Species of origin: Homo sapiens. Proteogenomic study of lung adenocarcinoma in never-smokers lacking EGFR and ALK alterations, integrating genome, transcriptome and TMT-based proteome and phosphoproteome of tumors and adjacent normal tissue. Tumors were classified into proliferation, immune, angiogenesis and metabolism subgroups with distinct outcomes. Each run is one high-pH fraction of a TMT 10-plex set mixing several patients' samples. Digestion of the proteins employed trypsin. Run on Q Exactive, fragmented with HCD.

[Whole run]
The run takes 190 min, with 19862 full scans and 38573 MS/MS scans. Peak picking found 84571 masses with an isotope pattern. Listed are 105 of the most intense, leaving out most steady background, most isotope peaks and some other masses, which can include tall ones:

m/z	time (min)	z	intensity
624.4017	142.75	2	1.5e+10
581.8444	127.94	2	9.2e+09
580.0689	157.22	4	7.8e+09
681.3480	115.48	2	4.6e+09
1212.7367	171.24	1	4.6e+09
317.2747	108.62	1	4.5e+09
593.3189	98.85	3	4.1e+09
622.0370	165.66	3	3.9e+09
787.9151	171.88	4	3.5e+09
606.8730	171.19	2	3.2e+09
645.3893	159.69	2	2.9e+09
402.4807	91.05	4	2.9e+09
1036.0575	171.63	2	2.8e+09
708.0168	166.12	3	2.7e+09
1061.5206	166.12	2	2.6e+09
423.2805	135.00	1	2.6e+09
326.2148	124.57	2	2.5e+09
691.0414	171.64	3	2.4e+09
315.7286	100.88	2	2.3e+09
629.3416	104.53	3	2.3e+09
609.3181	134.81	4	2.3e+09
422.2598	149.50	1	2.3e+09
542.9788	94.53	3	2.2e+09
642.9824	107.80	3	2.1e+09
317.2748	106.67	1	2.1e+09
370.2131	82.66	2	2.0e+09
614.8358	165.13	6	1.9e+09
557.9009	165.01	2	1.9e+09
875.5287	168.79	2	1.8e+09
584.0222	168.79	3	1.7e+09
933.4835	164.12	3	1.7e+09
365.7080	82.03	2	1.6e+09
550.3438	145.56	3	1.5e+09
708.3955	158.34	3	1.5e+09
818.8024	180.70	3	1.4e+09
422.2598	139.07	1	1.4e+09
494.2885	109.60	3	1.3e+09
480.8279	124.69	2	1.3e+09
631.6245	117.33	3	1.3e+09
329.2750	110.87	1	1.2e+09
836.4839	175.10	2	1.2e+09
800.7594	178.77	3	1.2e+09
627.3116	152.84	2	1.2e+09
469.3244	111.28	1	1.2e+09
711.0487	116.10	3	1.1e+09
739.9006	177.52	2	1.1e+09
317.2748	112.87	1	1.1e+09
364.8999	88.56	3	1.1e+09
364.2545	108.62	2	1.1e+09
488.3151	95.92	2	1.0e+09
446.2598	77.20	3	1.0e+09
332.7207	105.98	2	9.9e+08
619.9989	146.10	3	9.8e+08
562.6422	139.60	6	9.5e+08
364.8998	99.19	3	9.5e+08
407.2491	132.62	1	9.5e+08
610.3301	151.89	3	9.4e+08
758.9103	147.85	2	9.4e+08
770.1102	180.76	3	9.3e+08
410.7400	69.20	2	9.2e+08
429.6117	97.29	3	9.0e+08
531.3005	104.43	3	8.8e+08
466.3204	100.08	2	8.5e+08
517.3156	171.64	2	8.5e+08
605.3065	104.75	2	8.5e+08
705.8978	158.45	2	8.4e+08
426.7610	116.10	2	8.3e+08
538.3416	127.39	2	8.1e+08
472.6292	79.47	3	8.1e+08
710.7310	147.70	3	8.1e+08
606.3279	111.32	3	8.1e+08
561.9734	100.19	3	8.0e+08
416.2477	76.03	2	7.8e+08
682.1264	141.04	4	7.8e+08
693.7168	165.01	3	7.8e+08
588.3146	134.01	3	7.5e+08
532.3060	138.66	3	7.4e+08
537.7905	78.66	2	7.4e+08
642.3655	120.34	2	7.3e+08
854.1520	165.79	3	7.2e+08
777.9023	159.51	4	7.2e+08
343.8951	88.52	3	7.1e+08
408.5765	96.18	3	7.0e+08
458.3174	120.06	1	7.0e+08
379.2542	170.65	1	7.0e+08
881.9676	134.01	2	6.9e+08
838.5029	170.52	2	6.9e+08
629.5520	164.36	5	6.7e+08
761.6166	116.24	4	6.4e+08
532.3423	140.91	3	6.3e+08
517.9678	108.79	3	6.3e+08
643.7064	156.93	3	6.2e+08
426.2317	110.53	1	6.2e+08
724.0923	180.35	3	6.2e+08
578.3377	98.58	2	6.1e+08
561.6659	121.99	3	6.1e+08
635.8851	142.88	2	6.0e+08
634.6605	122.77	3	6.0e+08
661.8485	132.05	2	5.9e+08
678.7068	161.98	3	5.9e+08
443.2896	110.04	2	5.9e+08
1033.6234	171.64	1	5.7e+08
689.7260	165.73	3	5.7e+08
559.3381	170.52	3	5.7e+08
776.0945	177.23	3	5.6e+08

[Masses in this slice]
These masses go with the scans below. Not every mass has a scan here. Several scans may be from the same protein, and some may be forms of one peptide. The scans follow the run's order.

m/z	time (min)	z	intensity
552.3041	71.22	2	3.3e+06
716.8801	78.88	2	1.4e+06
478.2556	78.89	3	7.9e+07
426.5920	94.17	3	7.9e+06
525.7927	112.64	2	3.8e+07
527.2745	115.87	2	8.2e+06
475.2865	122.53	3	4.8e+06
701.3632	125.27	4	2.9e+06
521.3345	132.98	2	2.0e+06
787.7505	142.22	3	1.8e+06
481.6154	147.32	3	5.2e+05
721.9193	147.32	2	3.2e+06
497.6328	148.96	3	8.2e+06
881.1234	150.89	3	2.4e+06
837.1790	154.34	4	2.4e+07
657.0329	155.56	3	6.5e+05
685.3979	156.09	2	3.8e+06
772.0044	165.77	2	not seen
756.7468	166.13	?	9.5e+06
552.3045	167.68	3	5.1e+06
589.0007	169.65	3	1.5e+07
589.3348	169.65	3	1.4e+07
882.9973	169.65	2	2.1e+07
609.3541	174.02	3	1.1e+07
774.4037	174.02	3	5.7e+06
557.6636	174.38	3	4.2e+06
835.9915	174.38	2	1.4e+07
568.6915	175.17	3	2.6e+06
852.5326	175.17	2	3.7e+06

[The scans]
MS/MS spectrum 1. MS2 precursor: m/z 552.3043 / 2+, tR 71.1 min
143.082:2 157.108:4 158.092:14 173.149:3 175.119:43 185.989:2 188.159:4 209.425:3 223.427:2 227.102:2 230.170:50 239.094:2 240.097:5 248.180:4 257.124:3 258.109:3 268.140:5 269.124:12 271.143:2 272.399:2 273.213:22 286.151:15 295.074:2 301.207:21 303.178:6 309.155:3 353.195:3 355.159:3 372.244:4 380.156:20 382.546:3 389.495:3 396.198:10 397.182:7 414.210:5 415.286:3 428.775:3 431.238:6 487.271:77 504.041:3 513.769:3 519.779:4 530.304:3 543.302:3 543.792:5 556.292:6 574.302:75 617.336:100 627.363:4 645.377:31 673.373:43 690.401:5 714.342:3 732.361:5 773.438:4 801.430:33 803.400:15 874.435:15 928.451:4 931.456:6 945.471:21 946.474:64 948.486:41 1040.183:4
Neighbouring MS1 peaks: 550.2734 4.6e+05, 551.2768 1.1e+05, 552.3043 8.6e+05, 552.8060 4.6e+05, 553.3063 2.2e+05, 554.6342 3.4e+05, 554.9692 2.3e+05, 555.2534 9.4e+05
Putative peptide: [TMT6plex]-AADSVQQR
Posterior probability: 99%
Not ruled out: nothing close
From: Serine/arginine repetitive matrix protein 1 (SRRM1, Q8IYB3)
Peak annotations:
143.082 2 ?
157.108 4 y1-H2O
158.092 14 y1-NH3
173.149 3 ?
175.119 43 y1
185.989 2 ?
188.159 4 ?
209.425 3 ?
223.427 2 ?
227.102 2 ?
230.170 50 cleaved tag
239.094 2 ?
240.097 5 ?
248.180 4 ?
257.124 3 int. QQ
258.109 3 ?
268.140 5 ?
269.124 12 ?
271.143 2 ?
272.399 2 ?
273.213 22 a1
286.151 15 y2-NH3
295.074 2 ?
301.207 21 b1
303.178 6 y2
309.155 3 ?
353.195 3 ?
355.159 3 ?
372.244 4 b2
380.156 20 ?
382.546 3 ?
389.495 3 ?
396.198 10 ?
397.182 7 ?
414.210 5 y3-NH3
415.286 3 ?
428.775 3 ?
431.238 6 y3
487.271 77 b3
504.041 3 ?
513.769 3 ?
519.779 4 ?
530.304 3 y4
543.302 3 precursor-H2O++
543.792 5 precursor-NH3++
556.292 6 b4-H2O
574.302 75 b4
617.336 100 y5
627.363 4 ?
645.377 31 a5
673.373 43 b5
690.401 5 ?
714.342 3 ?
732.361 5 y6
773.438 4 a6
801.430 33 b6
803.400 15 y7
874.435 15 ?
928.451 4 ?
931.456 6 ?
945.471 21 ?
946.474 64 ?
948.486 41 ?
1040.183 4 ?

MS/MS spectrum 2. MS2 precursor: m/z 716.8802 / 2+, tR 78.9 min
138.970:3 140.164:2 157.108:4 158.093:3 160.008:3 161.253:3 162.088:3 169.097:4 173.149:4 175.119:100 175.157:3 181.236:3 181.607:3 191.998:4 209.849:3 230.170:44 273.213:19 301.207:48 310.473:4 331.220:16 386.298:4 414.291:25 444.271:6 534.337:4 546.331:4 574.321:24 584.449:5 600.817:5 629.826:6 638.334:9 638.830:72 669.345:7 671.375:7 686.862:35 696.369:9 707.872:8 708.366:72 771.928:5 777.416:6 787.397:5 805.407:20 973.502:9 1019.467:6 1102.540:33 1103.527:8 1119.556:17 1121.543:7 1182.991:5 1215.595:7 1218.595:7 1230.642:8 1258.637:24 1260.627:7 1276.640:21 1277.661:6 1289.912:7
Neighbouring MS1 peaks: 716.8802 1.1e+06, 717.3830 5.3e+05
Putative peptide: [TMT6plex]-ALC[Carbamidomethyl]SGSPAERR
Posterior probability: 99%
Not ruled out: nothing close
From: Thymidine phosphorylase (TYMP, P19971)
Peak annotations:
138.970 3 ?
140.164 2 ?
157.108 4 y1-H2O
158.093 3 y1-NH3
160.008 3 ?
161.253 3 ?
162.088 3 ?
169.097 4 int. PA
173.149 4 ?
175.119 100 y1
175.157 3 ?
181.236 3 ?
181.607 3 ?
191.998 4 ?
209.849 3 ?
230.170 44 cleaved tag
273.213 19 a1
301.207 48 b1
310.473 4 ?
331.220 16 y2
386.298 4 a2
414.291 25 b2
444.271 6 ?
534.337 4 ?
546.331 4 a3
574.321 24 b3
584.449 5 ?
600.817 5 ?
629.826 6 b10++
638.334 9 ?
638.830 72 ?
669.345 7 ?
671.375 7 ?
686.862 35 ?
696.369 9 ?
707.872 8 precursor-H2O++
708.366 72 precursor-NH3++
771.928 5 ?
777.416 6 a6
787.397 5 b6-H2O
805.407 20 b6
973.502 9 b8
1019.467 6 y9
1102.540 33 b9
1103.527 8 ?
1119.556 17 ?
1121.543 7 ?
1182.991 5 ?
1215.595 7 ?
1218.595 7 ?
1230.642 8 a10
1258.637 24 b10
1260.627 7 ?
1276.640 21 ?
1277.661 6 ?
1289.912 7 ?

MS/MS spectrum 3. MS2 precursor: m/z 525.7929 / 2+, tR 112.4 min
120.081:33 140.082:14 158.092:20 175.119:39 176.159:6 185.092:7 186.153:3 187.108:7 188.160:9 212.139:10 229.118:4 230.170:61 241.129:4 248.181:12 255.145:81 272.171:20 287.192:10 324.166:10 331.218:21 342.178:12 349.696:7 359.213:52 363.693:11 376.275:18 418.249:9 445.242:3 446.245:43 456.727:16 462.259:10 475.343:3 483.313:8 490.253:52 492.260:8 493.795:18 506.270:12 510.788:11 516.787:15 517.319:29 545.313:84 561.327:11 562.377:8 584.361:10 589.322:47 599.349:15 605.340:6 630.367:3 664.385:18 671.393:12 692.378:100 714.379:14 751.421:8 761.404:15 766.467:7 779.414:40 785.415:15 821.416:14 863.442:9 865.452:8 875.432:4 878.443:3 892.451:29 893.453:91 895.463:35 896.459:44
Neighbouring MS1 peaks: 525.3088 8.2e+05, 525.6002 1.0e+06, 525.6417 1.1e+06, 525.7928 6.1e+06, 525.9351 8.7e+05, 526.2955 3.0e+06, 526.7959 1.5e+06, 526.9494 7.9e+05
Putative peptide: [TMT6plex]-ESVFSPR
Posterior probability: 98%
Not ruled out: nothing close
From: Lysosome-associated membrane glycoprotein 3 (LAMP3, Q9UQV4)
Peak annotations:
120.081 33 immonium F
140.082 14 ?
158.092 20 y1-NH3
175.119 39 y1
176.159 6 ?
185.092 7 int. SP
186.153 3 ?
187.108 7 int. SV
188.160 9 ?
212.139 10 ?
229.118 4 ?
230.170 61 cleaved tag
241.129 4 ?
248.181 12 ?
255.145 81 y2-NH3
272.171 20 y2
287.192 10 ?
324.166 10 ?
331.218 21 a1
342.178 12 y3-NH3
349.696 7 ?
359.213 52 b1
363.693 11 ?
376.275 18 ?
418.249 9 a2
445.242 3 ?
446.245 43 b2
456.727 16 ?
462.259 10 ?
475.343 3 ?
483.313 8 ?
490.253 52 ?
492.260 8 ?
493.795 18 ?
506.270 12 y4
510.788 11 ?
516.787 15 precursor-H2O++
517.319 29 a3
545.313 84 b3
561.327 11 ?
562.377 8 ?
584.361 10 ?
589.322 47 ?
599.349 15 ?
605.340 6 y5
630.367 3 ?
664.385 18 a4
671.393 12 ?
692.378 100 b4
714.379 14 ?
751.421 8 a5
761.404 15 b5-H2O
766.467 7 ?
779.414 40 b5
785.415 15 ?
821.416 14 ?
863.442 9 ?
865.452 8 ?
875.432 4 ?
878.443 3 ?
892.451 29 ?
893.453 91 ?
895.463 35 ?
896.459 44 ?

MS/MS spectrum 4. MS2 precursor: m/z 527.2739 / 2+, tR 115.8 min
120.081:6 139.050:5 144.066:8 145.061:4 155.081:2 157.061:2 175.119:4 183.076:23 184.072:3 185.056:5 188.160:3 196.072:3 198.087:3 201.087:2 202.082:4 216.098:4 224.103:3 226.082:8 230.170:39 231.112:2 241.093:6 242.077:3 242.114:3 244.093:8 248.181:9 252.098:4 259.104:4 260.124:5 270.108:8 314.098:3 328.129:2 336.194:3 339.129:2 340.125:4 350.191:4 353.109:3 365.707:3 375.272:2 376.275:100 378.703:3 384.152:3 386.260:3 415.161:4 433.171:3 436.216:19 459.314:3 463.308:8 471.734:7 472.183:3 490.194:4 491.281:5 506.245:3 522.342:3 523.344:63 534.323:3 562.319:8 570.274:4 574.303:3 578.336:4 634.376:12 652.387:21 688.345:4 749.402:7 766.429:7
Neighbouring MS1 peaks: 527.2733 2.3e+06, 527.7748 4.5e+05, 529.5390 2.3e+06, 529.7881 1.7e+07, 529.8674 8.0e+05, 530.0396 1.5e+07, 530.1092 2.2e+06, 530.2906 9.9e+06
Putative peptide: [Acetyl]-TGSNEFK[TMT6plex]
Posterior probability: 99%
Not ruled out: nothing close
From: Mitotic checkpoint protein BUB3 (BUB3, O43684)
Peak annotations:
120.081 6 immonium F
139.050 5 ?
144.066 8 b1
145.061 4 int. GS
155.081 2 ?
157.061 2 ?
175.119 4 ?
183.076 23 b2-H2O
184.072 3 int. SN-H2O
185.056 5 ?
188.160 3 ?
196.072 3 ?
198.087 3 ?
201.087 2 b2
202.082 4 int. SN
216.098 4 int. NE-CO
224.103 3 ?
226.082 8 int. NE-H2O
230.170 39 cleaved tag
231.112 2 ?
241.093 6 int. GSN-H2O
242.077 3 ?
242.114 3 ?
244.093 8 int. NE
248.181 9 ?
252.098 4 ?
259.104 4 int. GSN
260.124 5 a3
270.108 8 b3-H2O
314.098 3 ?
328.129 2 ?
336.194 3 ?
339.129 2 ?
340.125 4 ?
350.191 4 ?
353.109 3 ?
365.707 3 ?
375.272 2 ?
376.275 100 y1
378.703 3 ?
384.152 3 b4-H2O
386.260 3 ?
415.161 4 ?
433.171 3 ?
436.216 19 ?
459.314 3 ?
463.308 8 ?
471.734 7 ?
472.183 3 ?
490.194 4 ?
491.281 5 ?
506.245 3 ?
522.342 3 ?
523.344 63 y2
534.323 3 ?
562.319 8 ?
570.274 4 ?
574.303 3 ?
578.336 4 ?
634.376 12 y3-H2O
652.387 21 y3
688.345 4 ?
749.402 7 y4-NH3
766.429 7 y4

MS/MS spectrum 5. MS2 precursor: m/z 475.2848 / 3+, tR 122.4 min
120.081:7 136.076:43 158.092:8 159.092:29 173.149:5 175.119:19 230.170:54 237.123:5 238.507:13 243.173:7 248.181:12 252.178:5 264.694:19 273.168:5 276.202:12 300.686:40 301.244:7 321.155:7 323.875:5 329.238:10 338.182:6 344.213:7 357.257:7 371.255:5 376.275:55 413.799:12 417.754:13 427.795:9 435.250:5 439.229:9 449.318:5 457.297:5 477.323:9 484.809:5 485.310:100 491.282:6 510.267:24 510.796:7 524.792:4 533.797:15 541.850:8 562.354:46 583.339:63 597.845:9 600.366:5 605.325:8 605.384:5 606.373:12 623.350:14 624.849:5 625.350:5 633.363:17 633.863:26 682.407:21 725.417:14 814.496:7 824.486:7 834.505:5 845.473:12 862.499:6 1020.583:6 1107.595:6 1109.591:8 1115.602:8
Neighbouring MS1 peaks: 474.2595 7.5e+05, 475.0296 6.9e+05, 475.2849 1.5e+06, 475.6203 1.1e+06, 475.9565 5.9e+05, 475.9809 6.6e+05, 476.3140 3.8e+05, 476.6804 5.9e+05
Putative peptide: [TMT6plex]-VRDVYWK[TMT6plex]
Posterior probability: 99%
Not ruled out: nothing close
From: Splicing factor 3B subunit 1 (SF3B1, O75533)
Peak annotations:
120.081 7 ?
136.076 43 immonium Y
158.092 8 ?
159.092 29 immonium W
173.149 5 ?
175.119 19 ?
230.170 54 cleaved tag
237.123 5 ?
238.507 13 ?
243.173 7 b2++
248.181 12 ?
252.178 5 ?
264.694 19 ?
273.168 5 y2-NH3++
276.202 12 ?
300.686 40 b3++
301.244 7 a1
321.155 7 ?
323.875 5 ?
329.238 10 b1
338.182 6 ?
344.213 7 ?
357.257 7 ?
371.255 5 ?
376.275 55 y1
413.799 12 ?
417.754 13 ?
427.795 9 ?
435.250 5 ?
439.229 9 ?
449.318 5 ?
457.297 5 ?
477.323 9 ?
484.809 5 ?
485.310 100 ?
491.282 6 ?
510.267 24 ?
510.796 7 ?
524.792 4 b6++
533.797 15 ?
541.850 8 ?
562.354 46 y2
583.339 63 b3-NH3
597.845 9 ?
600.366 5 b3
605.325 8 ?
605.384 5 ?
606.373 12 ?
623.350 14 ?
624.849 5 ?
625.350 5 ?
633.363 17 ?
633.863 26 ?
682.407 21 b4-NH3
725.417 14 y3
814.496 7 ?
824.486 7 y4
834.505 5 a5
845.473 12 b5-NH3
862.499 6 b5
1020.583 6 ?
1107.595 6 ?
1109.591 8 ?
1115.602 8 ?

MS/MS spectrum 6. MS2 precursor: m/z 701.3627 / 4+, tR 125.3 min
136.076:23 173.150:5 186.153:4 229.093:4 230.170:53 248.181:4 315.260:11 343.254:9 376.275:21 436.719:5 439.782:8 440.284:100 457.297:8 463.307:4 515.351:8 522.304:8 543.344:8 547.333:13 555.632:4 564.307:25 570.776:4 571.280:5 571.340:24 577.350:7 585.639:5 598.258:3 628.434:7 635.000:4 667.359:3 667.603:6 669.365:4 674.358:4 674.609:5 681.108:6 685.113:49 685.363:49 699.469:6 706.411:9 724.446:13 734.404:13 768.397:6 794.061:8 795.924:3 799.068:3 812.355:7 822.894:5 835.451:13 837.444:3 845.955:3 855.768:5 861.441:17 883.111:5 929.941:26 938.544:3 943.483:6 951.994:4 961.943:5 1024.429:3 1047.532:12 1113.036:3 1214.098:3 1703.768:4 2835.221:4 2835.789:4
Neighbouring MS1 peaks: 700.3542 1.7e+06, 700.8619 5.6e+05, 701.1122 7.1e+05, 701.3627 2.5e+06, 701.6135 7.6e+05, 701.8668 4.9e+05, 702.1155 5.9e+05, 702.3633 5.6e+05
Putative peptide: [TMT6plex]-INNYTPDM[Oxidation]NREDVDYAIRK[TMT6plex] picked at isotope +1
Posterior probability: 98%
Not ruled out: nothing close
From: Macrophage metalloelastase (MMP12, P39900)
Peak annotations:
136.076 23 immonium Y
173.150 5 ?
186.153 4 ?
229.093 4 int. NN
230.170 53 cleaved tag
248.181 4 ?
315.260 11 a1
343.254 9 b1
376.275 21 y1
436.719 5 ?
439.782 8 ?
440.284 100 y5++
457.297 8 b2
463.307 4 ?
515.351 8 y2-NH3
522.304 8 ?
543.344 8 a3
547.333 13 y7++
555.632 4 ?
564.307 25 ?
570.776 4 ?
571.280 5 ?
571.340 24 b3
577.350 7 ?
585.639 5 y12+++
598.258 3 ?
628.434 7 y3-NH3
635.000 4 ?
667.359 3 ?
667.603 6 ?
669.365 4 y9++
674.358 4 ?
674.609 5 ?
681.108 6 ?
685.113 49 precursor-CH4SO++++
685.363 49 precursor-CH4SO++++ 13C
699.469 6 y4-NH3
706.411 9 a4
724.446 13 ?
734.404 13 b4
768.397 6 ?
794.061 8 ?
795.924 3 y11-NH3++
799.068 3 ?
812.355 7 ?
822.894 5 ?
835.451 13 b5
837.444 3 ?
845.955 3 ?
855.768 5 ?
861.441 17 ?
883.111 5 ?
929.941 26 ?
938.544 3 ?
943.483 6 ?
951.994 4 ?
961.943 5 b14++
1024.429 3 ?
1047.532 12 b7
1113.036 3 ?
1214.098 3 ?
1703.768 4 ?
2835.221 4 ?
2835.789 4 ?

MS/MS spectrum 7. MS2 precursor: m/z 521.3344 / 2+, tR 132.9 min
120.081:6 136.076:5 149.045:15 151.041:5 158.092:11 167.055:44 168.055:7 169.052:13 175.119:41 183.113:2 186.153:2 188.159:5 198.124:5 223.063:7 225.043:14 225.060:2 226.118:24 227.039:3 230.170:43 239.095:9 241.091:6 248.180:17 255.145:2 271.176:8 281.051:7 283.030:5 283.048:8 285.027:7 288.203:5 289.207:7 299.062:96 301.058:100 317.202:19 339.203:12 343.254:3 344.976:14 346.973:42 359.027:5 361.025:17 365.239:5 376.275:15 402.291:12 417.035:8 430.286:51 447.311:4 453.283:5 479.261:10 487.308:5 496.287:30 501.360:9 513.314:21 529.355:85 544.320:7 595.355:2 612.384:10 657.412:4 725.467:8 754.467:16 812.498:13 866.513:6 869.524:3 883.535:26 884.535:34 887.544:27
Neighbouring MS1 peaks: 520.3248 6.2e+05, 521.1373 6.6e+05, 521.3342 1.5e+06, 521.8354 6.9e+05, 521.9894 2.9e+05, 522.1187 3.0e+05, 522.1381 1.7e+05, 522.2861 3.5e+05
Putative peptide: [TMT6plex]-SLVPQLR
Posterior probability: 55%
Not ruled out: nothing close
From: SWI/SNF-related matrix-associated actin-dependent regulator of chromatin subfamily A member 2 (SMARCA2, P51531), if the peptide is right
Peak annotations:
120.081 6 ?
136.076 5 ?
149.045 15 ?
151.041 5 ?
158.092 11 y1-NH3
167.055 44 ?
168.055 7 ?
169.052 13 ?
175.119 41 y1
183.113 2 ?
186.153 2 ?
188.159 5 ?
198.124 5 ?
223.063 7 ?
225.043 14 ?
225.060 2 ?
226.118 24 ?
227.039 3 ?
230.170 43 cleaved tag
239.095 9 ?
241.091 6 ?
248.180 17 ?
255.145 2 ?
271.176 8 y2-NH3
281.051 7 ?
283.030 5 ?
283.048 8 ?
285.027 7 ?
288.203 5 y2
289.207 7 a1
299.062 96 ?
301.058 100 ?
317.202 19 b1
339.203 12 int. PQL
343.254 3 ?
344.976 14 ?
346.973 42 ?
359.027 5 ?
361.025 17 ?
365.239 5 ?
376.275 15 ?
402.291 12 a2
417.035 8 ?
430.286 51 b2
447.311 4 ?
453.283 5 ?
479.261 10 ?
487.308 5 ?
496.287 30 y4-NH3
501.360 9 a3
513.314 21 y4
529.355 85 b3
544.320 7 ?
595.355 2 y5-NH3
612.384 10 y5
657.412 4 ?
725.467 8 y6
754.467 16 b5
812.498 13 ?
866.513 6 ?
869.524 3 ?
883.535 26 ?
884.535 34 ?
887.544 27 ?

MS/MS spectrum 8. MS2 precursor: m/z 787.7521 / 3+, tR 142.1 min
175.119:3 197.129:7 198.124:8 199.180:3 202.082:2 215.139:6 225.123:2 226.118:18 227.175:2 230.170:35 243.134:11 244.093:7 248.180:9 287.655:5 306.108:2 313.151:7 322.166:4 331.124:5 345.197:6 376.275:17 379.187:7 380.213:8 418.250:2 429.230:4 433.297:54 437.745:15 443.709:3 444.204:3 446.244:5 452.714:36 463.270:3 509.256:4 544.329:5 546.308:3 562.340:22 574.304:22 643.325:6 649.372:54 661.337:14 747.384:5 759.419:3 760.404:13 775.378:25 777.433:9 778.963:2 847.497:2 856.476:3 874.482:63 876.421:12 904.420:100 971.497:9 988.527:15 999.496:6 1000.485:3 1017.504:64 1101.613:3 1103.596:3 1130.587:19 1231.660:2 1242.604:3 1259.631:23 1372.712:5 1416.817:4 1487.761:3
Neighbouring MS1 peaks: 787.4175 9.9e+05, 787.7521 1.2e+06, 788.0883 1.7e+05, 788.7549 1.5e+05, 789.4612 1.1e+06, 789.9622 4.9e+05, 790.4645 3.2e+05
Putative peptide: [TMT6plex]-DTQSNELIEINPQSEGK[TMT6plex] picked at isotope +1
Posterior probability: 99%
Not ruled out: nothing close
From: Collagen alpha-1(XVI) chain (COL16A1, Q07092)
Peak annotations:
175.119 3 ?
197.129 7 ?
198.124 8 int. PQ-CO
199.180 3 int. LI-CO
202.082 2 int. SN
215.139 6 int. EL-CO
225.123 2 int. EL-H2O
226.118 18 int. PQ
227.175 2 int. LI
230.170 35 cleaved tag
243.134 11 int. EL
244.093 7 int. NE
248.180 9 ?
287.655 5 ?
306.108 2 ?
313.151 7 int. PQS
322.166 4 ?
331.124 5 int. SNE
345.197 6 b1
376.275 17 y1
379.187 7 ?
380.213 8 y5-H2O++
418.250 2 a2
429.230 4 y6-NH3++
433.297 54 y2
437.745 15 y6++
443.709 3 ?
444.204 3 ?
446.244 5 b2
452.714 36 ?
463.270 3 ?
509.256 4 ?
544.329 5 y3-H2O
546.308 3 a3
562.340 22 y3
574.304 22 b3
643.325 6 b4-H2O
649.372 54 y4
661.337 14 b4
747.384 5 a5
759.419 3 y5-H2O
760.404 13 y5-NH3
775.378 25 b5
777.433 9 y5
778.963 2 ?
847.497 2 ?
856.476 3 y6-H2O
874.482 63 y6
876.421 12 a6
904.420 100 b6
971.497 9 y7-NH3
988.527 15 y7
999.496 6 b7-H2O
1000.485 3 b7-NH3
1017.504 64 b7
1101.613 3 y8
1103.596 3 ?
1130.587 19 b8
1231.660 2 ?
1242.604 3 b9-NH3
1259.631 23 b9
1372.712 5 b10
1416.817 4 ?
1487.761 3 ?

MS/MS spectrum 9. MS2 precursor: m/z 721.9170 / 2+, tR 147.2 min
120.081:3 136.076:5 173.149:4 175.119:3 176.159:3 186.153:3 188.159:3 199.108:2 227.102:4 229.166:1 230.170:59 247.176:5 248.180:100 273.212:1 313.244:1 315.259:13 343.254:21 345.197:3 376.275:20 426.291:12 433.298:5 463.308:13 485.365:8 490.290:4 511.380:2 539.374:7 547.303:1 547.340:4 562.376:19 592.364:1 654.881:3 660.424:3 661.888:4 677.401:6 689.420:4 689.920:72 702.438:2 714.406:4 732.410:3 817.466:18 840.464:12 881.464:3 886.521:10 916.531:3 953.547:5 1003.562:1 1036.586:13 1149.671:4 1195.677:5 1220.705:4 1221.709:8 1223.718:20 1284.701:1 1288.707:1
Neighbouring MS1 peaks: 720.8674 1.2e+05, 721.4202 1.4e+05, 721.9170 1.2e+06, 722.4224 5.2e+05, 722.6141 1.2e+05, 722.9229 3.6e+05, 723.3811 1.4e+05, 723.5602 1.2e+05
Putative peptide: [TMT6plex]-LM[Oxidation]IYDVSK[TMT6plex]
Posterior probability: 99%
Not ruled out: nothing close
From: Immunoglobulin lambda variable 2-11 (IGLV2-11, P01706)
Peak annotations:
120.081 3 ?
136.076 5 immonium Y
173.149 4 ?
175.119 3 ?
176.159 3 ?
186.153 3 ?
188.159 3 ?
199.108 2 ?
227.102 4 ?
229.166 1 ?
230.170 59 cleaved tag
247.176 5 ?
248.180 100 ?
273.212 1 ?
313.244 1 ?
315.259 13 a1
343.254 21 b1
345.197 3 ?
376.275 20 y1
426.291 12 b2-CH4SO
433.298 5 ?
463.308 13 y2
485.365 8 ?
490.290 4 b2
511.380 2 ?
539.374 7 b3-CH4SO
547.303 1 ?
547.340 4 ?
562.376 19 y3
592.364 1 ?
654.881 3 ?
660.424 3 ?
661.888 4 ?
677.401 6 y4
689.420 4 ?
689.920 72 precursor-CH4SO++
702.438 2 b4-CH4SO
714.406 4 ?
732.410 3 ?
817.466 18 b5-CH4SO
840.464 12 y5
881.464 3 b5
886.521 10 ?
916.531 3 b6-CH4SO
953.547 5 y6
1003.562 1 b7-CH4SO
1036.586 13 y7-CH4SO
1149.671 4 ?
1195.677 5 ?
1220.705 4 ?
1221.709 8 ?
1223.718 20 ?
1284.701 1 ?
1288.707 1 ?

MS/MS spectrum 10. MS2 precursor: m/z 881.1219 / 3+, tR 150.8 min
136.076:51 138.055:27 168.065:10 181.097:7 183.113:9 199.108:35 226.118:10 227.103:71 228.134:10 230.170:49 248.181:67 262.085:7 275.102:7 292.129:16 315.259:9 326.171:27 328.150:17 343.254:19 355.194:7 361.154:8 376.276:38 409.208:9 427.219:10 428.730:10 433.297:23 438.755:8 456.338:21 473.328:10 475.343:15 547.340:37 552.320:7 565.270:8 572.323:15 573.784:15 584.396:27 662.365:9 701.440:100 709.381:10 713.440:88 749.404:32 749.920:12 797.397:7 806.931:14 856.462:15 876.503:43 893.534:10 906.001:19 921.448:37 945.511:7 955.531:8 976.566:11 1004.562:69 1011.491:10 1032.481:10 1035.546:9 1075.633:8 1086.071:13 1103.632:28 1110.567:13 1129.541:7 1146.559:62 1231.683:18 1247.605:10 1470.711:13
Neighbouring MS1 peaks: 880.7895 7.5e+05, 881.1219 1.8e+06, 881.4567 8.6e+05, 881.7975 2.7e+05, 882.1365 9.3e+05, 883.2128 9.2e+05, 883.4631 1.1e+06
Putative peptide: [TMT6plex]-ILQEYQVQYTPQGDSDNGK[TMT6plex]
Posterior probability: 99%
Not ruled out: nothing close
From: Glutaminase kidney isoform, mitochondrial (GLS, O94925)
Peak annotations:
136.076 51 immonium Y
138.055 27 ?
168.065 10 ?
181.097 7 int. TP-H2O
183.113 9 ?
199.108 35 int. TP
226.118 10 int. PQ
227.103 71 ?
228.134 10 int. QV
230.170 49 cleaved tag
248.181 67 ?
262.085 7 ?
275.102 7 ?
292.129 16 int. YQ
315.259 9 a1
326.171 27 ?
328.150 17 ?
343.254 19 b1
355.194 7 ?
361.154 8 ?
376.276 38 y1
409.208 9 ?
427.219 10 ?
428.730 10 ?
433.297 23 y2
438.755 8 ?
456.338 21 b2
473.328 10 ?
475.343 15 ?
547.340 37 y3
552.320 7 ?
565.270 8 y9-NH3++
572.323 15 ?
573.784 15 y9++
584.396 27 b3
662.365 9 y4
701.440 100 ?
709.381 10 ?
713.440 88 b4
749.404 32 y5
749.920 12 ?
797.397 7 ?
806.931 14 ?
856.462 15 ?
876.503 43 b5
893.534 10 ?
906.001 19 ?
921.448 37 y7
945.511 7 ?
955.531 8 ?
976.566 11 a6
1004.562 69 b6
1011.491 10 ?
1032.481 10 y8-NH3
1035.546 9 ?
1075.633 8 a7
1086.071 13 ?
1103.632 28 b7
1110.567 13 ?
1129.541 7 y9-NH3
1146.559 62 y9
1231.683 18 b8
1247.605 10 y10
1470.711 13 ?

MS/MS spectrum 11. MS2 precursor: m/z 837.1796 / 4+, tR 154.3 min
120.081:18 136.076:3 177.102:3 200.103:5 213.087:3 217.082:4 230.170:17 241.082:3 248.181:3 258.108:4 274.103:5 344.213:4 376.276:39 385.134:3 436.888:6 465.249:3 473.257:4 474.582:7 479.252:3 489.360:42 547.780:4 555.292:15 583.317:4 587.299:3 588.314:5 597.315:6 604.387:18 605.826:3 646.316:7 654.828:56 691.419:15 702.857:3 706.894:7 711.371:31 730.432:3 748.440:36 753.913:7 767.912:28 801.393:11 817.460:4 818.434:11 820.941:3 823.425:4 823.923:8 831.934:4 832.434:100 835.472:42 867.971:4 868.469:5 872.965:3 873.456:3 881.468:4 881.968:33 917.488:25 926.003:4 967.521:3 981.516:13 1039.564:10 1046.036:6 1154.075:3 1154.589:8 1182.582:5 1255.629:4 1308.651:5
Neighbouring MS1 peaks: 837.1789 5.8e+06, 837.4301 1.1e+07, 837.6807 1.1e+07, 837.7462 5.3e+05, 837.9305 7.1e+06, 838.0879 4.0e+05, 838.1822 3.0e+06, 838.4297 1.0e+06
Putative peptide: [TMT6plex]-NENVDRHVDLLEVAQETDGFSGSDLK[TMT6plex]
Posterior probability: 99%
Not ruled out: nothing close
From: Outer mitochondrial transmembrane helix translocase (ATAD1, Q8NBU5)
Peak annotations:
120.081 18 immonium F
136.076 3 ?
177.102 3 ?
200.103 5 int. AQ
213.087 3 ?
217.082 4 int. TD
230.170 17 cleaved tag
241.082 3 ?
248.181 3 ?
258.108 4 int. QE
274.103 5 int. TDG
344.213 4 b1
376.276 39 y1
385.134 3 ?
436.888 6 b9+++
465.249 3 int. HVDL
473.257 4 b2
474.582 7 b10+++
479.252 3 b6++
489.360 42 y2
547.780 4 b7++
555.292 15 b12+++
583.317 4 ?
587.299 3 b3
588.314 5 b13+++
597.315 6 b8++
604.387 18 y3
605.826 3 ?
646.316 7 b9-NH3++
654.828 56 b9++
691.419 15 y4
702.857 3 b10-NH3++
706.894 7 ?
711.371 31 b10++
730.432 3 y5-H2O
748.440 36 y5
753.913 7 ?
767.912 28 b11++
801.393 11 b5
817.460 4 y6-H2O
818.434 11 ?
820.941 3 ?
823.425 4 b12-H2O++
823.923 8 b12-NH3++
831.934 4 ?
832.434 100 b12++
835.472 42 y6
867.971 4 ?
868.469 5 ?
872.965 3 b13-H2O++
873.456 3 b13-NH3++
881.468 4 ?
881.968 33 b13++
917.488 25 b14++
926.003 4 ?
967.521 3 ?
981.516 13 b15++
1039.564 10 y8
1046.036 6 b16++
1154.075 3 b18++
1154.589 8 y9
1182.582 5 b19++
1255.629 4 y10
1308.651 5 b9

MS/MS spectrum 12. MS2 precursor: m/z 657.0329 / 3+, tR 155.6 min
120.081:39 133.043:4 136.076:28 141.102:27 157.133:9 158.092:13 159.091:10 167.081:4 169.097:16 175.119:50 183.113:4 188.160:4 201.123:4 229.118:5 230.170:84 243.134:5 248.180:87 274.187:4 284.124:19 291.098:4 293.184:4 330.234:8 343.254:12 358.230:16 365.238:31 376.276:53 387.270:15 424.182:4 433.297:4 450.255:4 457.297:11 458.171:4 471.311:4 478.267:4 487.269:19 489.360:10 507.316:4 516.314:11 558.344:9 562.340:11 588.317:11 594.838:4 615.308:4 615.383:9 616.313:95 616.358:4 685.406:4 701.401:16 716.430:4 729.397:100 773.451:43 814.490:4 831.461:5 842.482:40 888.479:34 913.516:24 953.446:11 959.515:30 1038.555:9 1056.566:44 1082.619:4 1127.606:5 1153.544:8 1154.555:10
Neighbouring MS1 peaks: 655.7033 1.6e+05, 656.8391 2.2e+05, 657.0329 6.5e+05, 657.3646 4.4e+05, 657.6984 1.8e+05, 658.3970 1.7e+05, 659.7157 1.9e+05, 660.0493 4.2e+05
Putative peptide: [TMT6plex]-QEELLAPADGTVELVR
Posterior probability: 99%
Not ruled out: nothing close
From: Thymidine phosphorylase (TYMP, P19971)
Peak annotations:
120.081 39 ?
133.043 4 ?
136.076 28 ?
141.102 27 int. AP-CO
157.133 9 ?
158.092 13 y1-NH3
159.091 10 ?
167.081 4 ?
169.097 16 int. AP
175.119 50 y1
183.113 4 int. TV-H2O
188.160 4 ?
201.123 4 int. TV
229.118 5 int. VE
230.170 84 cleaved tag
243.134 5 int. EL
248.180 87 ?
274.187 4 y2
284.124 19 int. PAD
291.098 4 ?
293.184 4 ?
330.234 8 a1
343.254 12 ?
358.230 16 b1
365.238 31 ?
376.276 53 ?
387.270 15 y3
424.182 4 ?
433.297 4 ?
450.255 4 ?
457.297 11 ?
458.171 4 ?
471.311 4 ?
478.267 4 ?
487.269 19 b2
489.360 10 ?
507.316 4 ?
516.314 11 y4
558.344 9 ?
562.340 11 ?
588.317 11 a3
594.838 4 ?
615.308 4 ?
615.383 9 y5
616.313 95 b3
616.358 4 ?
685.406 4 ?
701.401 16 a4
716.430 4 y6
729.397 100 b4
773.451 43 y7
814.490 4 a5
831.461 5 ?
842.482 40 b5
888.479 34 y8
913.516 24 b6
953.446 11 ?
959.515 30 y9
1038.555 9 y10-H2O
1056.566 44 y10
1082.619 4 ?
1127.606 5 y11
1153.544 8 ?
1154.555 10 ?

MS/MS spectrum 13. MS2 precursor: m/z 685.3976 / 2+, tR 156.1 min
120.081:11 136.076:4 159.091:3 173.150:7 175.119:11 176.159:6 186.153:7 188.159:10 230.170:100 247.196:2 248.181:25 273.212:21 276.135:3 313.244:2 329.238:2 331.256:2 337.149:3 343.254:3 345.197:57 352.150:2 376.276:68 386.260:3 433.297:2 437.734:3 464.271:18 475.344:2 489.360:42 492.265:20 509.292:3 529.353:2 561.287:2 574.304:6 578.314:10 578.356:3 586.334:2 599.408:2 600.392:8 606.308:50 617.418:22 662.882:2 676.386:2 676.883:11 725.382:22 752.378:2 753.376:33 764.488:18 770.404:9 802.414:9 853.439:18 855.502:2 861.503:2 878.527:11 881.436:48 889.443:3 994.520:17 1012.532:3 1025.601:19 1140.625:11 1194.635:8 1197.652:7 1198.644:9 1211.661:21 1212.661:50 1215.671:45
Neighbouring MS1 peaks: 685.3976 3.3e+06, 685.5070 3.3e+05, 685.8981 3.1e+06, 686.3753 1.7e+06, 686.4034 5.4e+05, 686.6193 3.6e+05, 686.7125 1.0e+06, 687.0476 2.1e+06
Putative peptide: [TMT6plex]-DFNFQLK[TMT6plex]
Posterior probability: 99%
Not ruled out: nothing close
From: Phosphatidylserine decarboxylase proenzyme, mitochondrial (PISD, Q9UG56)
Peak annotations:
120.081 11 immonium F
136.076 4 ?
159.091 3 ?
173.150 7 ?
175.119 11 ?
176.159 6 ?
186.153 7 ?
188.159 10 ?
230.170 100 cleaved tag
247.196 2 ?
248.181 25 ?
273.212 21 ?
276.135 3 int. FQ
313.244 2 ?
329.238 2 ?
331.256 2 ?
337.149 3 ?
343.254 3 ?
345.197 57 b1
352.150 2 ?
376.276 68 y1
386.260 3 ?
433.297 2 ?
437.734 3 ?
464.271 18 a2
475.344 2 ?
489.360 42 y2
492.265 20 b2
509.292 3 ?
529.353 2 ?
561.287 2 ?
574.304 6 ?
578.314 10 a3
578.356 3 ?
586.334 2 ?
599.408 2 y3-H2O
600.392 8 y3-NH3
606.308 50 b3
617.418 22 y3
662.882 2 ?
676.386 2 precursor-H2O++
676.883 11 precursor-NH3++
725.382 22 a4
752.378 2 ?
753.376 33 b4
764.488 18 y4
770.404 9 ?
802.414 9 ?
853.439 18 a5
855.502 2 ?
861.503 2 y5-NH3
878.527 11 y5
881.436 48 b5
889.443 3 ?
994.520 17 b6
1012.532 3 ?
1025.601 19 y6
1140.625 11 ?
1194.635 8 ?
1197.652 7 ?
1198.644 9 ?
1211.661 21 ?
1212.661 50 ?
1215.671 45 ?

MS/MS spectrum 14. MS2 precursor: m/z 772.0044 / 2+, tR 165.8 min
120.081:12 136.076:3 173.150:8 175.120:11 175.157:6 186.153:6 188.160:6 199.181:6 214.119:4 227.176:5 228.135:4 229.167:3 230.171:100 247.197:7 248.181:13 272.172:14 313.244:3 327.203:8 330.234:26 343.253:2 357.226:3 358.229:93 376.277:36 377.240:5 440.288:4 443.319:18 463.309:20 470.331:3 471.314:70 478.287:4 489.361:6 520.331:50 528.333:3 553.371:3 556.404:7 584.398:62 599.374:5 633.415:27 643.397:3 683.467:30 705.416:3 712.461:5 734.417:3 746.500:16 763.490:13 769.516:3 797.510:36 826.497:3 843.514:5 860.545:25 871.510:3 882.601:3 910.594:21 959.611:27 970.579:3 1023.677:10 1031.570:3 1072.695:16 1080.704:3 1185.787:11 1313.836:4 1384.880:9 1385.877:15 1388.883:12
Putative peptide: [TMT6plex]-QIIVNLLGSK[TMT6plex]
Posterior probability: 99%
Not ruled out: nothing close
From: Synaptojanin-1 (SYNJ1, O43426)
Peak annotations:
120.081 12 ?
136.076 3 ?
173.150 8 ?
175.120 11 ?
175.157 6 ?
186.153 6 ?
188.160 6 ?
199.181 6 int. II-CO
214.119 4 int. VN
227.176 5 int. II
228.135 4 int. NL
229.167 3 ?
230.171 100 cleaved tag
247.197 7 ?
248.181 13 ?
272.172 14 ?
313.244 3 ?
327.203 8 int. IVN
330.234 26 a1
343.253 2 ?
357.226 3 ?
358.229 93 b1
376.277 36 y1
377.240 5 ?
440.288 4 int. IIVN
443.319 18 a2
463.309 20 y2
470.331 3 ?
471.314 70 b2
478.287 4 ?
489.361 6 ?
520.331 50 y3
528.333 3 y8-NH3++
553.371 3 ?
556.404 7 a3
584.398 62 b3
599.374 5 ?
633.415 27 y4
643.397 3 ?
683.467 30 b4
705.416 3 ?
712.461 5 ?
734.417 3 ?
746.500 16 y5
763.490 13 precursor-NH3++
769.516 3 a5
797.510 36 b5
826.497 3 ?
843.514 5 y6-NH3
860.545 25 y6
871.510 3 ?
882.601 3 a6
910.594 21 b6
959.611 27 y7
970.579 3 ?
1023.677 10 b7
1031.570 3 ?
1072.695 16 y8
1080.704 3 b8
1185.787 11 y9
1313.836 4 ?
1384.880 9 ?
1385.877 15 ?
1388.883 12 ?

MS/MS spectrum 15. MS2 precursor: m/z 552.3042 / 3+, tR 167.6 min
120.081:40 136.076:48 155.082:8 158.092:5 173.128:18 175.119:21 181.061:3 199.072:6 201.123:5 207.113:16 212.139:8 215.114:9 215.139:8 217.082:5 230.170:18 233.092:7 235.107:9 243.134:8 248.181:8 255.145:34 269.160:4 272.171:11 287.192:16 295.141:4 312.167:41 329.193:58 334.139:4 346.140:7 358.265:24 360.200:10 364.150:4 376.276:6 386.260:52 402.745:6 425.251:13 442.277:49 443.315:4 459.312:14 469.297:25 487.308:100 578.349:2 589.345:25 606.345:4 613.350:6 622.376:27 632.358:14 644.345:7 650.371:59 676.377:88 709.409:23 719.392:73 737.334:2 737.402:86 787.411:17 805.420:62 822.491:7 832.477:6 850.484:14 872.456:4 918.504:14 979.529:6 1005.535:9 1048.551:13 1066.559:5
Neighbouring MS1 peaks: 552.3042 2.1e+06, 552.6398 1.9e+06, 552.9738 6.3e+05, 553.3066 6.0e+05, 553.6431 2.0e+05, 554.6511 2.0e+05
Putative peptide: [TMT6plex]-GVTYSLESFLGPR
Posterior probability: 99%
Not ruled out: nothing close
From: Phosphatidylserine decarboxylase proenzyme, mitochondrial (PISD, Q9UG56)
Peak annotations:
120.081 40 immonium F
136.076 48 immonium Y
155.082 8 int. GP
158.092 5 y1-NH3
173.128 18 int. VT-CO
175.119 21 y1
181.061 3 ?
199.072 6 int. ES-H2O
201.123 5 int. VT
207.113 16 int. SF-CO
212.139 8 ?
215.114 9 ?
215.139 8 int. LE-CO
217.082 5 int. ES
230.170 18 cleaved tag
233.092 7 ?
235.107 9 int. SF
243.134 8 int. LE
248.181 8 ?
255.145 34 y2-NH3
269.160 4 ?
272.171 11 y2
287.192 16 b1
295.141 4 ?
312.167 41 y3-NH3
329.193 58 y3
334.139 4 ?
346.140 7 int. ESF-H2O
358.265 24 a2
360.200 10 ?
364.150 4 int. ESF
376.276 6 ?
386.260 52 b2
402.745 6 ?
425.251 13 y4-NH3
442.277 49 y4
443.315 4 ?
459.312 14 a3
469.297 25 b3-H2O
487.308 100 b3
578.349 2 ?
589.345 25 y5
606.345 4 ?
613.350 6 ?
622.376 27 a4
632.358 14 b4-H2O
644.345 7 ?
650.371 59 b4
676.377 88 y6
709.409 23 a5
719.392 73 b5-H2O
737.334 2 ?
737.402 86 b5
787.411 17 y7-H2O
805.420 62 y7
822.491 7 a6
832.477 6 b6-H2O
850.484 14 b6
872.456 4 ?
918.504 14 y8
979.529 6 b7
1005.535 9 y9
1048.551 13 b8-H2O
1066.559 5 b8

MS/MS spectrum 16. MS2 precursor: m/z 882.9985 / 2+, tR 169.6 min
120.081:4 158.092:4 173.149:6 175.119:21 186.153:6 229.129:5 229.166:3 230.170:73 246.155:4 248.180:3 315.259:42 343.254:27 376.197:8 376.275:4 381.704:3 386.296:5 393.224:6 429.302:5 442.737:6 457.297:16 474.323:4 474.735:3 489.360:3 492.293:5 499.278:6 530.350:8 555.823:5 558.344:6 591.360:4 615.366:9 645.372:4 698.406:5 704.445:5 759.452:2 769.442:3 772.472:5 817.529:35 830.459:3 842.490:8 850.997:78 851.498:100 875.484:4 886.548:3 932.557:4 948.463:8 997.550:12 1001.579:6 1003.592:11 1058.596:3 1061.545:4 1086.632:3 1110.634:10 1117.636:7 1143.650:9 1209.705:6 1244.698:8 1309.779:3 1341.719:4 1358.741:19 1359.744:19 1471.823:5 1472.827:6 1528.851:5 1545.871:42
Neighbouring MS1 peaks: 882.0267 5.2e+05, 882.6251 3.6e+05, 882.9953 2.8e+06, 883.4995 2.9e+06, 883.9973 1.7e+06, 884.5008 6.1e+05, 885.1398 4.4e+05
Putative peptide: [TMT6plex]-INTGM[Oxidation]ADILVVFAR
Posterior probability: 99%
Not ruled out: nothing close
From: Macrophage metalloelastase (MMP12, P39900)
Peak annotations:
120.081 4 immonium F
158.092 4 y1-NH3
173.149 6 ?
175.119 21 y1
186.153 6 ?
229.129 5 y2-NH3
229.166 3 ?
230.170 73 cleaved tag
246.155 4 y2
248.180 3 ?
315.259 42 a1
343.254 27 b1
376.197 8 y3-NH3
376.275 4 ?
381.704 3 ?
386.296 5 ?
393.224 6 y3
429.302 5 a2
442.737 6 ?
457.297 16 b2
474.323 4 ?
474.735 3 ?
489.360 3 ?
492.293 5 y4
499.278 6 ?
530.350 8 a3
555.823 5 ?
558.344 6 b3
591.360 4 y5
615.366 9 b4
645.372 4 ?
698.406 5 b5-CH4SO
704.445 5 y6
759.452 2 ?
769.442 3 b6-CH4SO
772.472 5 ?
817.529 35 y7
830.459 3 ?
842.490 8 ?
850.997 78 precursor-CH4SO++
851.498 100 precursor-CH4SO++ 13C
875.484 4 ?
886.548 3 ?
932.557 4 y8
948.463 8 b7
997.550 12 b8-CH4SO
1001.579 6 ?
1003.592 11 y9
1058.596 3 ?
1061.545 4 b8
1086.632 3 y10-CH4SO
1110.634 10 b9-CH4SO
1117.636 7 ?
1143.650 9 y11-CH4SO
1209.705 6 b10-CH4SO
1244.698 8 y12-CH4SO
1309.779 3 ?
1341.719 4 ?
1358.741 19 y13-CH4SO
1359.744 19 y13-CH4SO 13C
1471.823 5 ?
1472.827 6 ?
1528.851 5 ?
1545.871 42 ?

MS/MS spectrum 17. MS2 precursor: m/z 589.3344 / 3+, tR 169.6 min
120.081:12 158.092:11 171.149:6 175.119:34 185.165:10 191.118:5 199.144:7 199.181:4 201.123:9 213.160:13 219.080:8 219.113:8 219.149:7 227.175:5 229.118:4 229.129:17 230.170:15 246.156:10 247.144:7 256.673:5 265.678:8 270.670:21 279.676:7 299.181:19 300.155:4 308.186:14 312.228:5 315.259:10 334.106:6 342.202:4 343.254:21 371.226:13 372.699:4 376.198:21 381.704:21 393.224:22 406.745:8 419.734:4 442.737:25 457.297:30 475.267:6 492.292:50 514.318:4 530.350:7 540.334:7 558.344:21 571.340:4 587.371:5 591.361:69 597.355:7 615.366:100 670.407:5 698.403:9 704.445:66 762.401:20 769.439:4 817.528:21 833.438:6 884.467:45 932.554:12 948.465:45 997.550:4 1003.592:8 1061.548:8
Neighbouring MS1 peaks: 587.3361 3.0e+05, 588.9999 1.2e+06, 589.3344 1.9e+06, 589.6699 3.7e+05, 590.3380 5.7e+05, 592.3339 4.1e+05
Putative peptide: [TMT6plex]-INTGM[Oxidation]ADILVVFAR picked at isotope +1
Posterior probability: 99%
Not ruled out: nothing close
From: Macrophage metalloelastase (MMP12, P39900)
Peak annotations:
120.081 12 immonium F
158.092 11 y1-NH3
171.149 6 int. VV-CO
175.119 34 y1
185.165 10 int. LV-CO
191.118 5 int. FA-CO
199.144 7 int. VV
199.181 4 int. IL-CO
201.123 9 int. DI-CO
213.160 13 int. LV
219.080 8 int. M[Oxidation]A
219.113 8 int. FA
219.149 7 int. VF-CO
227.175 5 int. IL
229.118 4 int. DI
229.129 17 y2-NH3
230.170 15 cleaved tag
246.156 10 y2
247.144 7 int. VF
256.673 5 ?
265.678 8 ?
270.670 21 ?
279.676 7 ?
299.181 19 ?
300.155 4 int. ADI
308.186 14 ?
312.228 5 int. LVV
315.259 10 a1
334.106 6 int. M[Oxidation]AD
342.202 4 int. DIL
343.254 21 b1
371.226 13 ?
372.699 4 ?
376.198 21 y3-NH3
381.704 21 ?
393.224 22 y3
406.745 8 ?
419.734 4 ?
442.737 25 ?
457.297 30 b2
475.267 6 y4-NH3
492.292 50 y4
514.318 4 ?
530.350 7 a3
540.334 7 b3-H2O
558.344 21 b3
571.340 4 ?
587.371 5 a4
591.361 69 y5
597.355 7 b4-H2O
615.366 100 b4
670.407 5 ?
698.403 9 b5-CH4SO
704.445 66 y6
762.401 20 b5
769.439 4 b6-CH4SO
817.528 21 y7
833.438 6 b6
884.467 45 b7-CH4SO
932.554 12 y8
948.465 45 b7
997.550 4 b8-CH4SO
1003.592 8 y9
1061.548 8 b8

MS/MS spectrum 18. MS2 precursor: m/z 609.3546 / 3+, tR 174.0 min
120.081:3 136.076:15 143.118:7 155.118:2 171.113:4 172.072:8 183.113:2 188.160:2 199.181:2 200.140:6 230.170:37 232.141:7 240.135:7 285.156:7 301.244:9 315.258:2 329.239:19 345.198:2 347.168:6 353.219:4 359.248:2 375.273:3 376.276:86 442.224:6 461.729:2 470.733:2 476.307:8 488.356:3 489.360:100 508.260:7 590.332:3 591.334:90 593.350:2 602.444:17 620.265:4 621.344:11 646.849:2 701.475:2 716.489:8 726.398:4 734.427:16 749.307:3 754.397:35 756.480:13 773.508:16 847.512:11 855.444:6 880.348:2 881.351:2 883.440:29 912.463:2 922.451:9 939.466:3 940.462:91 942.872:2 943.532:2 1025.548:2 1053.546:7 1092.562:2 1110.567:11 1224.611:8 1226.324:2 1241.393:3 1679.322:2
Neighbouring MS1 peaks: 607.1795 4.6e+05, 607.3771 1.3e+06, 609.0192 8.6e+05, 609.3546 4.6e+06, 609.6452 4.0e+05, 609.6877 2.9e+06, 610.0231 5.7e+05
Putative peptide: [TMT6plex]-VFDYEGLGNLLK[TMT6plex]
Posterior probability: 99%
Not ruled out: nothing close
From: Dedicator of cytokinesis protein 5 (DOCK5, Q9H7D0)
Peak annotations:
120.081 3 immonium F
136.076 15 immonium Y
143.118 7 int. GL-CO
155.118 2 ?
171.113 4 int. GL
172.072 8 int. GN
183.113 2 ?
188.160 2 ?
199.181 2 ?
200.140 6 ?
230.170 37 cleaved tag
232.141 7 ?
240.135 7 ?
285.156 7 int. LGN
301.244 9 a1
315.258 2 ?
329.239 19 b1
345.198 2 ?
347.168 6 ?
353.219 4 ?
359.248 2 y1-NH3
375.273 3 ?
376.276 86 y1
442.224 6 ?
461.729 2 ?
470.733 2 ?
476.307 8 b2
488.356 3 ?
489.360 100 y2
508.260 7 ?
590.332 3 ?
591.334 90 b3
593.350 2 ?
602.444 17 y3
620.265 4 ?
621.344 11 ?
646.849 2 ?
701.475 2 ?
716.489 8 y4
726.398 4 a4
734.427 16 ?
749.307 3 ?
754.397 35 b4
756.480 13 y5-NH3
773.508 16 y5
847.512 11 ?
855.444 6 a5
880.348 2 ?
881.351 2 ?
883.440 29 b5
912.463 2 a6
922.451 9 b6-H2O
939.466 3 ?
940.462 91 b6
942.872 2 ?
943.532 2 ?
1025.548 2 a7
1053.546 7 b7
1092.562 2 b8-H2O
1110.567 11 b8
1224.611 8 b9
1226.324 2 ?
1241.393 3 ?
1679.322 2 ?

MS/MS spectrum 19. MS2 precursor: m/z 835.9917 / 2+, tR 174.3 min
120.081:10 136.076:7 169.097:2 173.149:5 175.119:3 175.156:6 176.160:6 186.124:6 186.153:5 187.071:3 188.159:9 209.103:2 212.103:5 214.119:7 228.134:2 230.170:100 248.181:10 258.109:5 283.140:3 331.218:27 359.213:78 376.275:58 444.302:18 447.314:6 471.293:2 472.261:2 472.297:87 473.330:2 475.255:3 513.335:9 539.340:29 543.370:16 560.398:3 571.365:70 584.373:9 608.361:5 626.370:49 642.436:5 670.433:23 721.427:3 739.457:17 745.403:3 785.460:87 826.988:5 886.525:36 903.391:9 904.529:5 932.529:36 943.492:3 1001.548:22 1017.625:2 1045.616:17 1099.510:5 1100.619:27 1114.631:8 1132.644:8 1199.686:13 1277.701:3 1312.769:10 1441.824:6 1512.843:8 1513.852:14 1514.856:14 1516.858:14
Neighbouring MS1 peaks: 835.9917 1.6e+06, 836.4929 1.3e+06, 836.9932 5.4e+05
Putative peptide: [TMT6plex]-ELVVDFLSYK[TMT6plex]
Posterior probability: 99%
Not ruled out: nothing close
From: Bcl-2-like protein 1 (BCL2L1, Q07817)
Peak annotations:
120.081 10 immonium F
136.076 7 immonium Y
169.097 2 ?
173.149 5 ?
175.119 3 ?
175.156 6 ?
176.160 6 ?
186.124 6 ?
186.153 5 ?
187.071 3 ?
188.159 9 ?
209.103 2 ?
212.103 5 ?
214.119 7 ?
228.134 2 ?
230.170 100 cleaved tag
248.181 10 ?
258.109 5 ?
283.140 3 ?
331.218 27 a1
359.213 78 b1
376.275 58 y1
444.302 18 a2
447.314 6 ?
471.293 2 ?
472.261 2 ?
472.297 87 b2
473.330 2 ?
475.255 3 int. VDFL
513.335 9 ?
539.340 29 y2
543.370 16 a3
560.398 3 ?
571.365 70 b3
584.373 9 ?
608.361 5 y3-H2O
626.370 49 y3
642.436 5 a4
670.433 23 b4
721.427 3 ?
739.457 17 y4
745.403 3 ?
785.460 87 b5
826.988 5 precursor-H2O++
886.525 36 y5
903.391 9 ?
904.529 5 a6
932.529 36 b6
943.492 3 ?
1001.548 22 y6
1017.625 2 a7
1045.616 17 b7
1099.510 5 ?
1100.619 27 y7
1114.631 8 b8-H2O
1132.644 8 b8
1199.686 13 y8
1277.701 3 b9-H2O
1312.769 10 y9
1441.824 6 ?
1512.843 8 ?
1513.852 14 ?
1514.856 14 ?
1516.858 14 ?

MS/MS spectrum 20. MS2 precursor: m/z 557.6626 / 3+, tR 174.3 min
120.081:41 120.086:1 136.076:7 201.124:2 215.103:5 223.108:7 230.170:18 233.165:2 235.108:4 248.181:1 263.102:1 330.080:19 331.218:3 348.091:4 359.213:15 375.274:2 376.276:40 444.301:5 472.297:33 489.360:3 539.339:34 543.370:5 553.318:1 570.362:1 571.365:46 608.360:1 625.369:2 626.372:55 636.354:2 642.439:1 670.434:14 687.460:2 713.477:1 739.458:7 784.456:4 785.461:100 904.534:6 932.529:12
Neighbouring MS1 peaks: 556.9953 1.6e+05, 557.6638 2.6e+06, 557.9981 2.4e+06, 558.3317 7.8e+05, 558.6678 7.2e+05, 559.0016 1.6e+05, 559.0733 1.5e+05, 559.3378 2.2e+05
Same neutral mass as scan 19, in a different charge state and at about the same time. The peaks in common include that scan's b3, b4, b5, b6, y1, y2, y3 and y4.
Putative peptide: [TMT6plex]-ELVVDFLSYK[TMT6plex]
Posterior probability: 99%
Not ruled out: nothing close
From: Bcl-2-like protein 1 (BCL2L1, Q07817)
Peak annotations:
120.081 41 immonium F
120.086 1 ?
136.076 7 immonium Y
201.124 2 int. LS
215.103 5 int. VD
223.108 7 ?
230.170 18 cleaved tag
233.165 2 ?
235.108 4 int. DF-CO
248.181 1 ?
263.102 1 int. DF
330.080 19 ?
331.218 3 a1
348.091 4 ?
359.213 15 b1
375.274 2 ?
376.276 40 y1
444.301 5 a2
472.297 33 b2
489.360 3 ?
539.339 34 y2
543.370 5 a3
553.318 1 ?
570.362 1 ?
571.365 46 b3
608.360 1 y3-H2O
625.369 2 ?
626.372 55 y3
636.354 2 ?
642.439 1 a4
670.434 14 b4
687.460 2 ?
713.477 1 ?
739.458 7 y4
784.456 4 ?
785.461 100 b5
904.534 6 a6
932.529 12 b6

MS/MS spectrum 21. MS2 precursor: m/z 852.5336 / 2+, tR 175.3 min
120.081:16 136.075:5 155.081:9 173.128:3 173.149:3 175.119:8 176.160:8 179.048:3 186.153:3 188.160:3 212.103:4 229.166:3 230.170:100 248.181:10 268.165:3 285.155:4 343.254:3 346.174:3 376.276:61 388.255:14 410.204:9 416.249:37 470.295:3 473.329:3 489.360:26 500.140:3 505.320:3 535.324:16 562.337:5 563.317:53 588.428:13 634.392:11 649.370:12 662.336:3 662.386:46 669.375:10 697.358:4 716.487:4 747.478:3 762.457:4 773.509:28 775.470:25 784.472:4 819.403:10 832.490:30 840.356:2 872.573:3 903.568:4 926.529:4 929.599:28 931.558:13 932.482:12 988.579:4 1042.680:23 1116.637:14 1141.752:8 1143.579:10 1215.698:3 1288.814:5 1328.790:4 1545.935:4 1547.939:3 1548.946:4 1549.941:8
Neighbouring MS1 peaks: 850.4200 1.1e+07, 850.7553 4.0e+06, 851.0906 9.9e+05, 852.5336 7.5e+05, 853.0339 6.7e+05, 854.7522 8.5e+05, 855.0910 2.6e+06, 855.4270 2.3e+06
Putative peptide: [TMT6plex]-WFVLGVGQVIK[TMT6plex]
Posterior probability: 99%
Not ruled out: nothing close
From: Peptidyl-prolyl cis-trans isomerase FKBP7 (FKBP7, Q9Y680)
Peak annotations:
120.081 16 immonium F
136.075 5 ?
155.081 9 ?
173.128 3 ?
173.149 3 ?
175.119 8 ?
176.160 8 ?
179.048 3 ?
186.153 3 ?
188.160 3 ?
212.103 4 ?
229.166 3 ?
230.170 100 cleaved tag
248.181 10 ?
268.165 3 ?
285.155 4 int. VGQ
343.254 3 ?
346.174 3 ?
376.276 61 y1
388.255 14 a1
410.204 9 ?
416.249 37 b1
470.295 3 ?
473.329 3 ?
489.360 26 y2
500.140 3 ?
505.320 3 ?
535.324 16 a2
562.337 5 ?
563.317 53 b2
588.428 13 y3
634.392 11 a3
649.370 12 ?
662.336 3 ?
662.386 46 b3
669.375 10 ?
697.358 4 ?
716.487 4 y4
747.478 3 a4
762.457 4 ?
773.509 28 y5
775.470 25 b4
784.472 4 ?
819.403 10 ?
832.490 30 b5
840.356 2 ?
872.573 3 y6
903.568 4 a6
926.529 4 ?
929.599 28 y7
931.558 13 b6
932.482 12 ?
988.579 4 b7
1042.680 23 y8
1116.637 14 b8
1141.752 8 y9
1143.579 10 ?
1215.698 3 b9
1288.814 5 y10
1328.790 4 b10
1545.935 4 ?
1547.939 3 ?
1548.946 4 ?
1549.941 8 ?

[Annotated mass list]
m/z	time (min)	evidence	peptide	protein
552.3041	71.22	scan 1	[TMT6plex]-AADSVQQR	SRRM1
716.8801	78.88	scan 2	[TMT6plex]-ALC[Carbamidomethyl]SGSPAERR	TYMP
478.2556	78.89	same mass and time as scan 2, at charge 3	[TMT6plex]-ALC[Carbamidomethyl]SGSPAERR	TYMP
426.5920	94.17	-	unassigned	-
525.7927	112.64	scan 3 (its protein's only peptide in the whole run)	[TMT6plex]-ESVFSPR	LAMP3 (rests on one peptide)
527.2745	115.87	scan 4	[Acetyl]-TGSNEFK[TMT6plex]	BUB3
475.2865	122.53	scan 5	[TMT6plex]-VRDVYWK[TMT6plex]	SF3B1
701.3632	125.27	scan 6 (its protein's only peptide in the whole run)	[TMT6plex]-INNYTPDM[Oxidation]NREDVDYAIRK[TMT6plex] picked at isotope +1	MMP12 (rests on one peptide)
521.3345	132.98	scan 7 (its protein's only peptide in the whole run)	[TMT6plex]-SLVPQLR (uncertain)	SMARCA2, if the peptide is right (rests on one peptide)
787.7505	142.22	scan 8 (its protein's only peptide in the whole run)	[TMT6plex]-DTQSNELIEINPQSEGK[TMT6plex] picked at isotope +1	COL16A1 (rests on one peptide)
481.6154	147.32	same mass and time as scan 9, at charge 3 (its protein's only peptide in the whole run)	[TMT6plex]-LM[Oxidation]IYDVSK[TMT6plex]	IGLV2-11 (rests on one peptide)
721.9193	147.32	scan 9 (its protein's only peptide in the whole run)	[TMT6plex]-LM[Oxidation]IYDVSK[TMT6plex]	IGLV2-11 (rests on one peptide)
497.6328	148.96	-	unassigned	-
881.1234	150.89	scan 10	[TMT6plex]-ILQEYQVQYTPQGDSDNGK[TMT6plex]	GLS
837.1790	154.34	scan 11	[TMT6plex]-NENVDRHVDLLEVAQETDGFSGSDLK[TMT6plex]	ATAD1
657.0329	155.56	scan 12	[TMT6plex]-QEELLAPADGTVELVR	TYMP
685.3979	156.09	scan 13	[TMT6plex]-DFNFQLK[TMT6plex]	PISD
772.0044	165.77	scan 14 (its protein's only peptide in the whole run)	[TMT6plex]-QIIVNLLGSK[TMT6plex]	SYNJ1 (rests on one peptide)
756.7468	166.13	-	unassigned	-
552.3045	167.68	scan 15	[TMT6plex]-GVTYSLESFLGPR	PISD
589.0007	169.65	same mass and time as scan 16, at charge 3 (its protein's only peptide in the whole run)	[TMT6plex]-INTGM[Oxidation]ADILVVFAR	MMP12 (rests on one peptide)
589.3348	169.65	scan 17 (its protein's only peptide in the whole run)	[TMT6plex]-INTGM[Oxidation]ADILVVFAR picked at isotope +1	MMP12 (rests on one peptide)
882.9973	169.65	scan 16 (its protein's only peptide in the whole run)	[TMT6plex]-INTGM[Oxidation]ADILVVFAR	MMP12 (rests on one peptide)
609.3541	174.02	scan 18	[TMT6plex]-VFDYEGLGNLLK[TMT6plex]	DOCK5
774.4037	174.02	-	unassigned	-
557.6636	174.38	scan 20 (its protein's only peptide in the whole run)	[TMT6plex]-ELVVDFLSYK[TMT6plex]	BCL2L1 (rests on one peptide)
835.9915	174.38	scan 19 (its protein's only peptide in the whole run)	[TMT6plex]-ELVVDFLSYK[TMT6plex]	BCL2L1 (rests on one peptide)
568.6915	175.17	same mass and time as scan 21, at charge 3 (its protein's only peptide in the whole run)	[TMT6plex]-WFVLGVGQVIK[TMT6plex]	FKBP7 (rests on one peptide)
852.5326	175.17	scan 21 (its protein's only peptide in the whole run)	[TMT6plex]-WFVLGVGQVIK[TMT6plex]	FKBP7 (rests on one peptide)

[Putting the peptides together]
- Scans 2 and 12: 2 peptides of Thymidine phosphorylase (TYMP, P19971). These scans cover residues 359-369 and 378-393 of its 482 residues.
- Scans 6, 16 and 17: 2 peptides of Macrophage metalloelastase (MMP12, P39900). These scans cover residues 118-136 and 152-165 of its 470 residues.
- Scans 13 and 15: 2 peptides of Phosphatidylserine decarboxylase proenzyme, mitochondrial (PISD, Q9UG56). These scans cover residues 210-222 and 389-395 of its 409 residues.